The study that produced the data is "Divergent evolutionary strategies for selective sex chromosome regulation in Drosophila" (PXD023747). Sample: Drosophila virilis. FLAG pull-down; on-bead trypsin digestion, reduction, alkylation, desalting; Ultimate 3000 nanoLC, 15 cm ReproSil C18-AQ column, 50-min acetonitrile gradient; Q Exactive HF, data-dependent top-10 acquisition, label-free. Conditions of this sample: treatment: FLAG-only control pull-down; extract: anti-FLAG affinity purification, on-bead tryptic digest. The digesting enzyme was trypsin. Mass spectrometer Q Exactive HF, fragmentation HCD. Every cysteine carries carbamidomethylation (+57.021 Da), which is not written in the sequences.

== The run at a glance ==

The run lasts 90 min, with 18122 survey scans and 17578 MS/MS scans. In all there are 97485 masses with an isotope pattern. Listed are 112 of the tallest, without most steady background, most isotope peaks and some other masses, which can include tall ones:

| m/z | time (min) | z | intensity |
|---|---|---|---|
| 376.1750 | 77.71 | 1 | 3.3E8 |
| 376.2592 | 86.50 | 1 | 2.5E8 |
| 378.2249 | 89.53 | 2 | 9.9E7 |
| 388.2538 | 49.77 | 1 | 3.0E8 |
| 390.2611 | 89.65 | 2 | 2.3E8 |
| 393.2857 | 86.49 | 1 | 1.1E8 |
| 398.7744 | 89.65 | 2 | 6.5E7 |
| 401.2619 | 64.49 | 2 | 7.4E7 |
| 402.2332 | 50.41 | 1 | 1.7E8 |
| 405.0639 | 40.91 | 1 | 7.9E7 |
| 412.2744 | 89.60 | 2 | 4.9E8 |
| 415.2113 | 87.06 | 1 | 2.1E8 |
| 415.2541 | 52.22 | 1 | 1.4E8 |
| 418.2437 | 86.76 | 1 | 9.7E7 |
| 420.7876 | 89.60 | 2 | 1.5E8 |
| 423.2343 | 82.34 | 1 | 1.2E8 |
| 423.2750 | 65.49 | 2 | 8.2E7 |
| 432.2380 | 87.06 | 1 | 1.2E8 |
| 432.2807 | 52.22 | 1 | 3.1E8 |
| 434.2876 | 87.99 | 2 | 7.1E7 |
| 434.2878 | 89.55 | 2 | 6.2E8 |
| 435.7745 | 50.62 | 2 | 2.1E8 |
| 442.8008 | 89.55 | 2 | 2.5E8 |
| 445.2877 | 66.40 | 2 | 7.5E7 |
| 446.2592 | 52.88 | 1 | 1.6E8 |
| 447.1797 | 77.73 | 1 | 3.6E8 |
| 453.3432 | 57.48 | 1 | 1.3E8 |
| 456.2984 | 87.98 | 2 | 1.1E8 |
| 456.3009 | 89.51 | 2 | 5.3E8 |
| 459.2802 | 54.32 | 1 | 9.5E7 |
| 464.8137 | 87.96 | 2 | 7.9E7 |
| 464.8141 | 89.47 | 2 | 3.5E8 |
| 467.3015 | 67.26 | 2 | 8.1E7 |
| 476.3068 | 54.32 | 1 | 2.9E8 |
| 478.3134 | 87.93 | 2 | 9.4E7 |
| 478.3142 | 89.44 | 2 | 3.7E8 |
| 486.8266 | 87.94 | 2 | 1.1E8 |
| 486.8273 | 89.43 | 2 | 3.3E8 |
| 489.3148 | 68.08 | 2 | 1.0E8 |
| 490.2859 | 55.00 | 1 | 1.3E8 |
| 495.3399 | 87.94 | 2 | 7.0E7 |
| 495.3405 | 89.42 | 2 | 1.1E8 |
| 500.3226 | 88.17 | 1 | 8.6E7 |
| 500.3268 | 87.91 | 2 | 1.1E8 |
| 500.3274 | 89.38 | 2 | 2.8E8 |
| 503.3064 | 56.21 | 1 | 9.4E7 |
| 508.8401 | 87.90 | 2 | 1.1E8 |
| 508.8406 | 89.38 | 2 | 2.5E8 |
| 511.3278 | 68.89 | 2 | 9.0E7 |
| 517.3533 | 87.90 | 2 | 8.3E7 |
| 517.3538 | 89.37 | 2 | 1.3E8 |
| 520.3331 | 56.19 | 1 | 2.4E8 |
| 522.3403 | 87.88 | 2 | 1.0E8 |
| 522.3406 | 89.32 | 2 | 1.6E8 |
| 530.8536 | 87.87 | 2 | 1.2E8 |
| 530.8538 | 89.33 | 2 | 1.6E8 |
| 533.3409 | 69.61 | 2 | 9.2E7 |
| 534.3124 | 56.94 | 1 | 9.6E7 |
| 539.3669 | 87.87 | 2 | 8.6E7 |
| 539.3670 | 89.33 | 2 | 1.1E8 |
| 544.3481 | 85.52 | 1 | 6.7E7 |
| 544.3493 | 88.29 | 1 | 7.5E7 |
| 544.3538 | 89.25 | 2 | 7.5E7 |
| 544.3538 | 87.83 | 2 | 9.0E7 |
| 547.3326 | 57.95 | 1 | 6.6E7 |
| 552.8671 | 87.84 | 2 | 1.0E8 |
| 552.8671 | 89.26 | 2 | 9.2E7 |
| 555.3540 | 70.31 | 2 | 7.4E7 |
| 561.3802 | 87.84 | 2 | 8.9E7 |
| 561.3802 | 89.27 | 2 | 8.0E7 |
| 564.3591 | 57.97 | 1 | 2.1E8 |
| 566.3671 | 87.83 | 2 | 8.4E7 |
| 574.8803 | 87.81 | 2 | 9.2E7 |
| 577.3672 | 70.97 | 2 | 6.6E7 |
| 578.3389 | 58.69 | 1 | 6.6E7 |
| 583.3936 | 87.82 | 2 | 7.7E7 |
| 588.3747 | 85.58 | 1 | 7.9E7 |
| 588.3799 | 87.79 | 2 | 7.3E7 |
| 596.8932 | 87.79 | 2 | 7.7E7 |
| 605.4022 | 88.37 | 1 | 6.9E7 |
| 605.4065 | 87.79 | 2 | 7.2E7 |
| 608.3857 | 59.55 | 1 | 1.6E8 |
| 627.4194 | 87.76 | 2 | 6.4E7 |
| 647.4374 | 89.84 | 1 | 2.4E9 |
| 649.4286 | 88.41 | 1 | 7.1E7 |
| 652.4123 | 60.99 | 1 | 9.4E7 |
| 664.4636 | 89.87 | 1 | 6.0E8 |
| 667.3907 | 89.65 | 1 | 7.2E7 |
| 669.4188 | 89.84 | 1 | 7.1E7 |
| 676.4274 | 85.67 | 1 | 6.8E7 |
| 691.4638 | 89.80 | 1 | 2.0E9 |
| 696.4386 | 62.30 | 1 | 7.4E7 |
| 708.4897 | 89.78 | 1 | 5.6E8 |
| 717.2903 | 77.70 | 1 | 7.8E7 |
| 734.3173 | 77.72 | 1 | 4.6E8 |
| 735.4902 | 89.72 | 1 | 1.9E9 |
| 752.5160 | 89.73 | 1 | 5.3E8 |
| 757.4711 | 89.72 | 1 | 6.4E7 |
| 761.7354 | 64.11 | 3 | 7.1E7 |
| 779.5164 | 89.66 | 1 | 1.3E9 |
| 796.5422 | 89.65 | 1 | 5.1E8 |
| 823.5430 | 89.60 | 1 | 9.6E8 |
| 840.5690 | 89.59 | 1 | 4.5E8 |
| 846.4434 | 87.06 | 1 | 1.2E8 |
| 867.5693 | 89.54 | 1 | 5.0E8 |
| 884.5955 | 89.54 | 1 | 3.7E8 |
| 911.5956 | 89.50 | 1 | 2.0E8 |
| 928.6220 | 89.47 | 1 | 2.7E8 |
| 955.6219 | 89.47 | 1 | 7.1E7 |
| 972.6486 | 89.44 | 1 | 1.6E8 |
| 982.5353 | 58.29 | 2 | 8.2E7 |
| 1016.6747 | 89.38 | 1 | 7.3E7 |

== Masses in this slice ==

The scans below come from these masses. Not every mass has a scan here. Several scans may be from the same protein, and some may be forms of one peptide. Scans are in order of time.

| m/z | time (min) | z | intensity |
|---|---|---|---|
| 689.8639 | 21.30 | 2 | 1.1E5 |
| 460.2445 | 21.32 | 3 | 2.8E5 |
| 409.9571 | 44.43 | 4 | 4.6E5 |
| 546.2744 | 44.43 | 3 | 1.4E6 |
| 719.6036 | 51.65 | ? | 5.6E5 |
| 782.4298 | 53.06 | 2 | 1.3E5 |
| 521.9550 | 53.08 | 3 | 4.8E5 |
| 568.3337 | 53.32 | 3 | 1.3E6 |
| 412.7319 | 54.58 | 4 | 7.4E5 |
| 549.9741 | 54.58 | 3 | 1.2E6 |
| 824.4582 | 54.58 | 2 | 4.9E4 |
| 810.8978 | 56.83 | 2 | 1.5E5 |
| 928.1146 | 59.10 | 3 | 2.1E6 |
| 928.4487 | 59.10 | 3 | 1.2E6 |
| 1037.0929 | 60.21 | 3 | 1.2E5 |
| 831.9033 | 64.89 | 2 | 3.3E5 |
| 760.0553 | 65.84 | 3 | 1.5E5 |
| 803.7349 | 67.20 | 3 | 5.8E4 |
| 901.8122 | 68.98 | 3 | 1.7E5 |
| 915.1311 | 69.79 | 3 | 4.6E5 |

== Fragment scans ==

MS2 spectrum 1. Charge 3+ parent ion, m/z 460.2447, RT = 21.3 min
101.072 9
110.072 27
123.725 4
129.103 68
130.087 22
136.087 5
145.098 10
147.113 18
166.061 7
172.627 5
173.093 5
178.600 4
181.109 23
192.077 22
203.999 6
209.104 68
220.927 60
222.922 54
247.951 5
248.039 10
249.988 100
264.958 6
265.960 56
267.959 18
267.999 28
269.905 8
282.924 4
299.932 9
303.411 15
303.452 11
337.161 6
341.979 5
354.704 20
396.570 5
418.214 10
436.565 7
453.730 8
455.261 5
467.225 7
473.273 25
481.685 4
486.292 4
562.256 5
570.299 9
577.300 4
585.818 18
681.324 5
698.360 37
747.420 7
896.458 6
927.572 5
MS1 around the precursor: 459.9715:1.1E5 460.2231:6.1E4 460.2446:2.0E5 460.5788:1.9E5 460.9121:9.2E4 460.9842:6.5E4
Fragment matches: 101.072: Q immonium, 110.072: H immonium, 129.103: y(1)-H2O+, 130.087: y(1)-NH3+, 147.113: y(1)+, 181.109: a(2)+, 209.104: b(2)+, 337.161: b(3)+, 436.565: y(11)+++, 453.730: b(8)++, 455.261: y(4)-H2O+, 473.273: y(4)+, 577.300: y(10)-NH3++, 585.818: y(10)++
Peptide call: AHQAIRNDPTQK
How sure: probable, 90%
Runners-up: -
From: Large ribosomal subunit protein uL18 (Dvir\GJ15046, A0A0Q9WH39)

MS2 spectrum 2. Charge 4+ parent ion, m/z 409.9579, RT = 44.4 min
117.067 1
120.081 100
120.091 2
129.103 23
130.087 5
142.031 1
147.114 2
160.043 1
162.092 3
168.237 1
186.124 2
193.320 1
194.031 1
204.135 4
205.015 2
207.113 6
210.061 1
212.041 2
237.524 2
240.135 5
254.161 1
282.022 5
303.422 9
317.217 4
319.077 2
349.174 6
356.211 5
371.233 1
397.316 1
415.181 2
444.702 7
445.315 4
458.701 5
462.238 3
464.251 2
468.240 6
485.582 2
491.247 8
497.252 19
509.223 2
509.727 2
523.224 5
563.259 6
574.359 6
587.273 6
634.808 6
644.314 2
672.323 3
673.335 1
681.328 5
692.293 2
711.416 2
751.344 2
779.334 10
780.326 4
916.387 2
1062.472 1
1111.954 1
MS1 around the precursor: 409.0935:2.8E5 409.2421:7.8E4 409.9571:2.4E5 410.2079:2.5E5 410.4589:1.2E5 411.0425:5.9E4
Fragment matches: 120.081: F immonium, 129.103: y(1)-H2O+, 130.087: y(1)-NH3+, 147.114: y(1)+, 186.124: y(2)-H2O+, 204.135: y(2)+, 207.113: a(2)+, 317.217: y(3)+, 356.211: y(6)++, 445.315: y(4)+, 464.251: y(8)++, 468.240: y(12)+++, 497.252: y(13)+++, 523.224: b(9)-H2O++, 574.359: y(5)+, 673.335: y(11)++, 711.416: y(6)+, 779.334: b(7)-H2O+, 780.326: b(7)-NH3+
Peptide call: FSGFRDSEHEKLGK
How sure: secure, 99%
Runners-up: -
From: FACT complex subunit SSRP1 (Dvir\GJ21774, B4LM83)

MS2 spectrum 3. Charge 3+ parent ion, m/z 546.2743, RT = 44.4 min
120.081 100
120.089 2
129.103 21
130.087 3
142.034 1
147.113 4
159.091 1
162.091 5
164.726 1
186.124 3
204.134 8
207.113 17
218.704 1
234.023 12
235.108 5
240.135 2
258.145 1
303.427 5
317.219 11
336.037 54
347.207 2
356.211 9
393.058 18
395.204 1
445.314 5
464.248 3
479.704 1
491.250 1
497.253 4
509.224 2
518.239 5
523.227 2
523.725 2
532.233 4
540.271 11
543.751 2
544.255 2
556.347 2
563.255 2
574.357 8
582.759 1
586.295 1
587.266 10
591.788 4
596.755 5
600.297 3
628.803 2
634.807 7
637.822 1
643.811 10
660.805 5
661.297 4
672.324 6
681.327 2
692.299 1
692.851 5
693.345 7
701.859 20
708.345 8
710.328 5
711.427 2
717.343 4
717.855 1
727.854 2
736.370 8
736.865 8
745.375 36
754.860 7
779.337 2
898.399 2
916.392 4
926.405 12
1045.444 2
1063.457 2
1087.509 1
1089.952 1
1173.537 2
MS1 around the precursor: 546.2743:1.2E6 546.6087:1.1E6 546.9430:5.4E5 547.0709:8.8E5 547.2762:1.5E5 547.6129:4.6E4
The same neutral mass as scan 2, at another charge and at about the same time. The peaks in common include scan 2's y(1)+, y(2)+, y(3)+, y(4)+, y(5)+, y(6)++, y(8)++ and y(13)+++.
Fragment matches: 120.081: F immonium, 129.103: y(1)-H2O+, 130.087: y(1)-NH3+, 147.113: y(1)+, 186.124: y(2)-H2O+, 204.134: y(2)+, 207.113: a(2)+, 235.108: b(2)+, 240.135: internal EK-H2O, 258.145: internal EK, 317.219: y(3)+, 347.207: y(6)-H2O++, 356.211: y(6)++, 395.204: internal HEK, 445.314: y(4)+, 464.248: y(8)++, 497.253: y(13)+++, 523.227: b(9)-H2O++, 523.725: b(9)-NH3++, 532.233: b(9)++, 540.271: prec-H2O+++, 556.347: y(5)-H2O+, 574.357: y(5)+, 596.755: b(10)++, 660.805: b(11)++, 692.851: y(12)-H2O++, 693.345: y(12)-NH3++, 701.859: y(12)++, 708.345: b(12)-H2O++, 710.328: b(6)+, 717.343: b(12)++, 736.370: y(13)-H2O++, 736.865: y(13)-NH3++, 745.375: y(13)++, 926.405: b(8)+, 1045.444: b(9)-H2O+, 1063.457: b(9)+
Peptide call: FSGFRDSEHEKLGK
How sure: secure, 99%
Runners-up: -
From: FACT complex subunit SSRP1 (Dvir\GJ21774, B4LM83)

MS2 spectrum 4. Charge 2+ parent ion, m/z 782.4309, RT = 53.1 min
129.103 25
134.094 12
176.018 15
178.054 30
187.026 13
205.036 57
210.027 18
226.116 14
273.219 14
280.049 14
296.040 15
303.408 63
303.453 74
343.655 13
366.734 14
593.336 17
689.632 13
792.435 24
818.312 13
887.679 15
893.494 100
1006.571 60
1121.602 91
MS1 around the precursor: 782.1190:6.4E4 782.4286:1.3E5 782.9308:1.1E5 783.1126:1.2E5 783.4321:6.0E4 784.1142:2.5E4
Fragment matches: 593.336: y(5)+, 792.435: y(7)+, 893.494: y(8)+, 1006.571: y(9)+, 1121.602: y(10)+
Peptide call: LSNKDITAQIAYAR
How sure: probable, 90%
Runners-up: -
From: Large ribosomal subunit protein uL18 (Dvir\GJ15046, A0A0Q9WH39)

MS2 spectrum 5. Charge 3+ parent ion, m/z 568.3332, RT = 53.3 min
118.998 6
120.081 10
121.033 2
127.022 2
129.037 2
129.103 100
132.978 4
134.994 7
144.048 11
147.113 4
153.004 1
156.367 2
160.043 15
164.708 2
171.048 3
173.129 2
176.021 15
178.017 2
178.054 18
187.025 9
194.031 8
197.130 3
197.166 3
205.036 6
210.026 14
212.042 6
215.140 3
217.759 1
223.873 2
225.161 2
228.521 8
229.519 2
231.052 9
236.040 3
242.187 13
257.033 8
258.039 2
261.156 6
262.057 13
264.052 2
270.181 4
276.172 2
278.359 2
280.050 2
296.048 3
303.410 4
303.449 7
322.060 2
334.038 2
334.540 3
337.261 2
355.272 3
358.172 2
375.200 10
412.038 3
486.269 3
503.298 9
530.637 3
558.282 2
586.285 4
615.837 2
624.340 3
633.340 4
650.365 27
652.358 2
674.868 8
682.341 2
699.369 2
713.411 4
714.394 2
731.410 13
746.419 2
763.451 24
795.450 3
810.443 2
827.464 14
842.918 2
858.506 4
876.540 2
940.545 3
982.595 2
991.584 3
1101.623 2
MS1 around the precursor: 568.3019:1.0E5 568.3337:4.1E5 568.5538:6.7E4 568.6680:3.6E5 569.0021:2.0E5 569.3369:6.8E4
Fragment matches: 120.081: F immonium, 129.103: y(1)-H2O+, 147.113: y(1)+, 225.161: b(2)-NH3+, 242.187: b(2)+, 261.156: y(2)+, 337.261: b(3)-H2O+, 355.272: b(3)+, 358.172: y(3)-NH3+, 375.200: y(3)+, 486.269: y(4)-NH3+, 503.298: y(4)+, 530.637: y(13)+++, 615.837: y(10)-NH3++, 624.340: y(10)++, 633.340: y(5)-NH3+, 650.365: y(5)+, 674.868: y(11)++, 713.411: b(6)+, 731.410: y(12)++, 746.419: y(6)-NH3+, 763.451: y(6)+, 795.450: y(13)++, 810.443: b(7)-NH3+, 827.464: b(7)+, 876.540: y(7)+, 940.545: b(8)+, 1101.623: y(9)-NH3+
Peptide call: LKLTEQNIIFKNNK
How sure: secure, 99%
Runners-up: -
From: FACT complex subunit SSRP1 (Dvir\GJ21774, B4LM83)

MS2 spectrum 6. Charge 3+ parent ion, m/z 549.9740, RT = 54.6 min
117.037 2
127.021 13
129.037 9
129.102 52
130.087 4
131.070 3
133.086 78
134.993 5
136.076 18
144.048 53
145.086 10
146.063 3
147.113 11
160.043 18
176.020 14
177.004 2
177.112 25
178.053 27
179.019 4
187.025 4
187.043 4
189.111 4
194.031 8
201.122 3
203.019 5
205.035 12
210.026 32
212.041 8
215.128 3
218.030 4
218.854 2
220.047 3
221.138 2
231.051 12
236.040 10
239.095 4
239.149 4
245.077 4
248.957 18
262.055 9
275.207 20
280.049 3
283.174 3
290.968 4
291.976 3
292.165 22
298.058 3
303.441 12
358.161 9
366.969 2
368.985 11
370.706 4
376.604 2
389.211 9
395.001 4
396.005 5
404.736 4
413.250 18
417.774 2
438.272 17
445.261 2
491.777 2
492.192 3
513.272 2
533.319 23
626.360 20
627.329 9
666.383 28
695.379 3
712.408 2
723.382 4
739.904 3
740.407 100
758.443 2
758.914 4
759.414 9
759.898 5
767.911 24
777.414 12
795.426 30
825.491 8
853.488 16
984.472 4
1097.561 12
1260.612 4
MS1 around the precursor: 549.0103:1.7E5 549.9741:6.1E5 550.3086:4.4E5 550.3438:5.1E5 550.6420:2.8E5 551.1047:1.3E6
Fragment matches: 129.102: y(1)-H2O+, 130.087: y(1)-NH3+, 136.076: Y immonium, 147.113: y(1)+, 275.207: y(2)+, 358.161: internal IED, 370.706: b(7)++, 389.211: y(6)-H2O++, 438.272: y(3)+, 626.360: b(6)+, 666.383: y(5)+, 712.408: a(7)+, 723.382: b(7)-NH3+, 740.407: b(7)+, 758.914: y(13)-H2O++, 767.911: y(13)++, 777.414: y(6)-H2O+, 795.426: y(6)+, 825.491: a(8)+, 853.488: b(8)+, 1097.561: b(10)+
Peptide call: LGIRADNIEDIYKK
How sure: secure, 99%
Runners-up: -
From: Large ribosomal subunit protein uL18 (Dvir\GJ15046, A0A0Q9WH39)

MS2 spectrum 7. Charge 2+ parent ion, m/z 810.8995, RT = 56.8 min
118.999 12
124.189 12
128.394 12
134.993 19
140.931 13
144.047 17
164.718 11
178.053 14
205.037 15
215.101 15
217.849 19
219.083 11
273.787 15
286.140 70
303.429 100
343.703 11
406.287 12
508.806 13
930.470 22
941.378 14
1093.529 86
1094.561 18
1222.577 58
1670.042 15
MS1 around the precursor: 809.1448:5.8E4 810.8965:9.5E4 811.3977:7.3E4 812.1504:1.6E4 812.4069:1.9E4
Fragment matches: 215.101: b(2)+, 286.140: b(3)+, 930.470: y(8)+, 1093.529: y(9)+, 1222.577: y(10)+
Peptide call: VDALEYNDINAEVR
How sure: probable, 90%
Runners-up: -
From: FACT complex subunit SSRP1 (Dvir\GJ21774, B4LM83)

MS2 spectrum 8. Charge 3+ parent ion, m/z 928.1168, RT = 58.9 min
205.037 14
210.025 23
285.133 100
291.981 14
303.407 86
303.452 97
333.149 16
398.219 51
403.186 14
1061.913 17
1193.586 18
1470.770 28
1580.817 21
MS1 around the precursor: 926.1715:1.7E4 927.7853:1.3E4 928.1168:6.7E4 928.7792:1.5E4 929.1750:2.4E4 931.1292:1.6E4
Fragment matches: 285.133: b(2)+, 398.219: b(3)+, 1470.770: y(12)+
Peptide call: FHIPAVESADEDPVEKFHQNVMNK isolated at M+1
How sure: uncertain, 60%
Runners-up: -
From: FACT complex subunit SSRP1 (Dvir\GJ21774, B4LM83), if the peptide is right

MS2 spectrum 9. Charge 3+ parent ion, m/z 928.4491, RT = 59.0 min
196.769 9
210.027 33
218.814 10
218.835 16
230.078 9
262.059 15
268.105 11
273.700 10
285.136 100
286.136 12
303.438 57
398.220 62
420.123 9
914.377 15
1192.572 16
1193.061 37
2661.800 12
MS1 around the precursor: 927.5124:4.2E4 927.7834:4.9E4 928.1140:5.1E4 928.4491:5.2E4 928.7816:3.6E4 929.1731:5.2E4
Fragment matches: 285.136: b(2)+, 398.220: b(3)+, 1192.572: y(21)++
Peptide call: FHIPAVESADEDPVEKFHQNVMNK isolated at M+2
How sure: uncertain, 45%
Runners-up: FHIPAVESADEDPVEKFHQNVMN(+0.98)K isolated at M+1 - outside chance, 5%; FHIPAVESADEDPVEKFHQN(+0.98)VMNK isolated at M+1 - outside chance, 5%
From: FACT complex subunit SSRP1 (Dvir\GJ21774, B4LM83), if the peptide is right

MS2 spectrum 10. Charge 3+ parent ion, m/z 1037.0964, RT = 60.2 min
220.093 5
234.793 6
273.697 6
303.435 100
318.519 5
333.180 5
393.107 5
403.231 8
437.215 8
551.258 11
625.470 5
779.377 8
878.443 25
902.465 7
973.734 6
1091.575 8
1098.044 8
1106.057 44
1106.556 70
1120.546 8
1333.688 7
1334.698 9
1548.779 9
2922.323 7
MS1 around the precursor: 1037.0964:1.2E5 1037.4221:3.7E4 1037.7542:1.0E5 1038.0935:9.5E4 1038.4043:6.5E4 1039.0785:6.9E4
Fragment matches: no ion series assigned
Peptide call: not identified

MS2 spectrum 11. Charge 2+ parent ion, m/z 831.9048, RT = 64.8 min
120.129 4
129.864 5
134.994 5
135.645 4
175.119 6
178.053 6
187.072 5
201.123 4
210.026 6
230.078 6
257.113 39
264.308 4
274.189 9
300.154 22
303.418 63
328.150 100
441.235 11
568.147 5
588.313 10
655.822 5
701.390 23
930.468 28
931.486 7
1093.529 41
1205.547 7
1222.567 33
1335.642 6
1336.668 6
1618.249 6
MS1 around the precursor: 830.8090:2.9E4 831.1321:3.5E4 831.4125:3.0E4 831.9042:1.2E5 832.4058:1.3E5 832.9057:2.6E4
Relative to scan 7, this peptide measures about 42.01 Da heavier. The peaks in common include that scan's y(8)+, y(9)+ and y(10)+. Shifted by that mass: scan 7's b(2)+ to 257.113, b(3)+ to 328.150.
Fragment matches: 175.119: y(1)+, 187.072: internal DA, 230.078: internal ND, 257.113: b(2)+, 274.189: y(2)+, 300.154: a(3)+, 328.150: b(3)+, 441.235: b(4)+, 588.313: y(5)+, 701.390: y(6)+, 930.468: y(8)+, 1093.529: y(9)+, 1205.547: y(10)-NH3+, 1222.567: y(10)+, 1335.642: y(11)+
Peptide call: (+42.01)-VDALEYNDINAEVR
How sure: secure, 99%
Runners-up: -
From: FACT complex subunit SSRP1 (Dvir\GJ21774, B4LM83)

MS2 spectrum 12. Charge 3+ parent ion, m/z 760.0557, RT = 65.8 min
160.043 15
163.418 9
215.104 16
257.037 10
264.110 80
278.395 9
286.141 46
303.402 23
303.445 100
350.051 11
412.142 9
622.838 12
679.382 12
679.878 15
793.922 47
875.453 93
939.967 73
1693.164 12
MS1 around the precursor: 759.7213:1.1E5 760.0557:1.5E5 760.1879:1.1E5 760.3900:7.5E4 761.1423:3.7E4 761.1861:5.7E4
Fragment matches: 215.104: b(2)+, 286.141: b(3)+, 622.838: y(12)++, 679.382: y(13)++, 679.878: y(13)++ iso1, 793.922: y(15)++, 875.453: y(16)++, 939.967: y(17)++
Peptide call: VDALEYNDINAEVRGVLSSGR isolated at M+1
How sure: probable, 90%
Runners-up: -
From: FACT complex subunit SSRP1 (Dvir\GJ21774, B4LM83)

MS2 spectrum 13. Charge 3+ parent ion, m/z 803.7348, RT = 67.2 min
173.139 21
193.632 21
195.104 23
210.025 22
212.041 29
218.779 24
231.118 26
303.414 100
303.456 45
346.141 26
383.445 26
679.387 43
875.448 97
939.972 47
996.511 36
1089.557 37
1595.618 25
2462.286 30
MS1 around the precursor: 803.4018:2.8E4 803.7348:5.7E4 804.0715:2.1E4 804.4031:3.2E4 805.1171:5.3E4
Fragment matches: 231.118: b(2)+, 346.141: b(3)+, 679.387: y(13)++, 875.448: y(16)++, 939.972: y(17)++, 996.511: y(18)++, 1089.557: y(20)++
Peptide call: MVDALEYNDINAEVRGVLSSGR isolated at M+1
How sure: probable, 90%
Runners-up: -
From: FACT complex subunit SSRP1 (Dvir\GJ21774, B4LM83)

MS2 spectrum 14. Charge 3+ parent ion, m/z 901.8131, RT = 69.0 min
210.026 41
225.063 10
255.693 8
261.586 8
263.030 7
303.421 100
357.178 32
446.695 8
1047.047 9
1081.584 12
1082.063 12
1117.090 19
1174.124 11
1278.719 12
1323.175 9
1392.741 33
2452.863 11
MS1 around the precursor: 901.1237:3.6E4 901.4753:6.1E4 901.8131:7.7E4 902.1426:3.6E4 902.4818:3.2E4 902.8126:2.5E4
Fragment matches: 357.178: b(3)+, 1081.584: y(19)++, 1117.090: y(20)++, 1278.719: y(11)+, 1392.741: y(12)+
Peptide call: VEQIAAEDIDLINSQKFVGTWGLR isolated at M+1
How sure: uncertain, 60%
Runners-up: -
From: FACT complex subunit SSRP1 (Dvir\GJ21774, B4LM83), if the peptide is right

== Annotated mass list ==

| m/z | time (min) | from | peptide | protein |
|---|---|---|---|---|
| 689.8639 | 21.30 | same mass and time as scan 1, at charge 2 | AHQAIRNDPTQK | Large ribosomal subunit protein uL18 (A0A0Q9WH39) |
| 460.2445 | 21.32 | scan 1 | AHQAIRNDPTQK | Large ribosomal subunit protein uL18 (A0A0Q9WH39) |
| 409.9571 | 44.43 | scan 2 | FSGFRDSEHEKLGK | FACT complex subunit SSRP1 (B4LM83) |
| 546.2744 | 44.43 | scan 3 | FSGFRDSEHEKLGK | FACT complex subunit SSRP1 (B4LM83) |
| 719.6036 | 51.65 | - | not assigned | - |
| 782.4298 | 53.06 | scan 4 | LSNKDITAQIAYAR | Large ribosomal subunit protein uL18 (A0A0Q9WH39) |
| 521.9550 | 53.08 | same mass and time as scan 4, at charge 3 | LSNKDITAQIAYAR | Large ribosomal subunit protein uL18 (A0A0Q9WH39) |
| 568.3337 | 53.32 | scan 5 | LKLTEQNIIFKNNK | FACT complex subunit SSRP1 (B4LM83) |
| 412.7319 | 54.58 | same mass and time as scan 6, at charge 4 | LGIRADNIEDIYKK | Large ribosomal subunit protein uL18 (A0A0Q9WH39) |
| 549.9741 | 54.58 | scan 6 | LGIRADNIEDIYKK | Large ribosomal subunit protein uL18 (A0A0Q9WH39) |
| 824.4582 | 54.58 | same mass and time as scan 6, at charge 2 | LGIRADNIEDIYKK | Large ribosomal subunit protein uL18 (A0A0Q9WH39) |
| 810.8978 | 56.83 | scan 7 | VDALEYNDINAEVR | FACT complex subunit SSRP1 (B4LM83) |
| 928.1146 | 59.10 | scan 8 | FHIPAVESADEDPVEKFHQNVMNK isolated at M+1 (uncertain) | FACT complex subunit SSRP1 (B4LM83), if the peptide is right |
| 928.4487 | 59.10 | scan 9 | FHIPAVESADEDPVEKFHQNVMNK isolated at M+2 (only a guess) | FACT complex subunit SSRP1 (B4LM83), if the peptide is right |
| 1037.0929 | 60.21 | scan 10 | not assigned | - |
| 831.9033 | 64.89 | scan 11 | (+42.01)-VDALEYNDINAEVR | FACT complex subunit SSRP1 (B4LM83) |
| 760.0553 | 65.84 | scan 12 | VDALEYNDINAEVRGVLSSGR isolated at M+1 | FACT complex subunit SSRP1 (B4LM83) |
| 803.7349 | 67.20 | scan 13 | MVDALEYNDINAEVRGVLSSGR isolated at M+1 | FACT complex subunit SSRP1 (B4LM83) |
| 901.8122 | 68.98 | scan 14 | VEQIAAEDIDLINSQKFVGTWGLR isolated at M+1 (uncertain) | FACT complex subunit SSRP1 (B4LM83), if the peptide is right |
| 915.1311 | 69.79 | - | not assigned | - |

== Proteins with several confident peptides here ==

- Scans 1, 4 and 6: 3 peptides of Large ribosomal subunit protein uL18 (Dvir\GJ15046, A0A0Q9WH39). These scans cover residues 55-68 and 229-254 of its 299 residues.
- Scans 2, 3, 5, 7, 11, 12 and 13: 5 peptides of FACT complex subunit SSRP1 (Dvir\GJ21774, B4LM83). These scans cover residues 1-36 and 74-87 of its 729 residues. Scans 8, 9 and 14 may belong here too.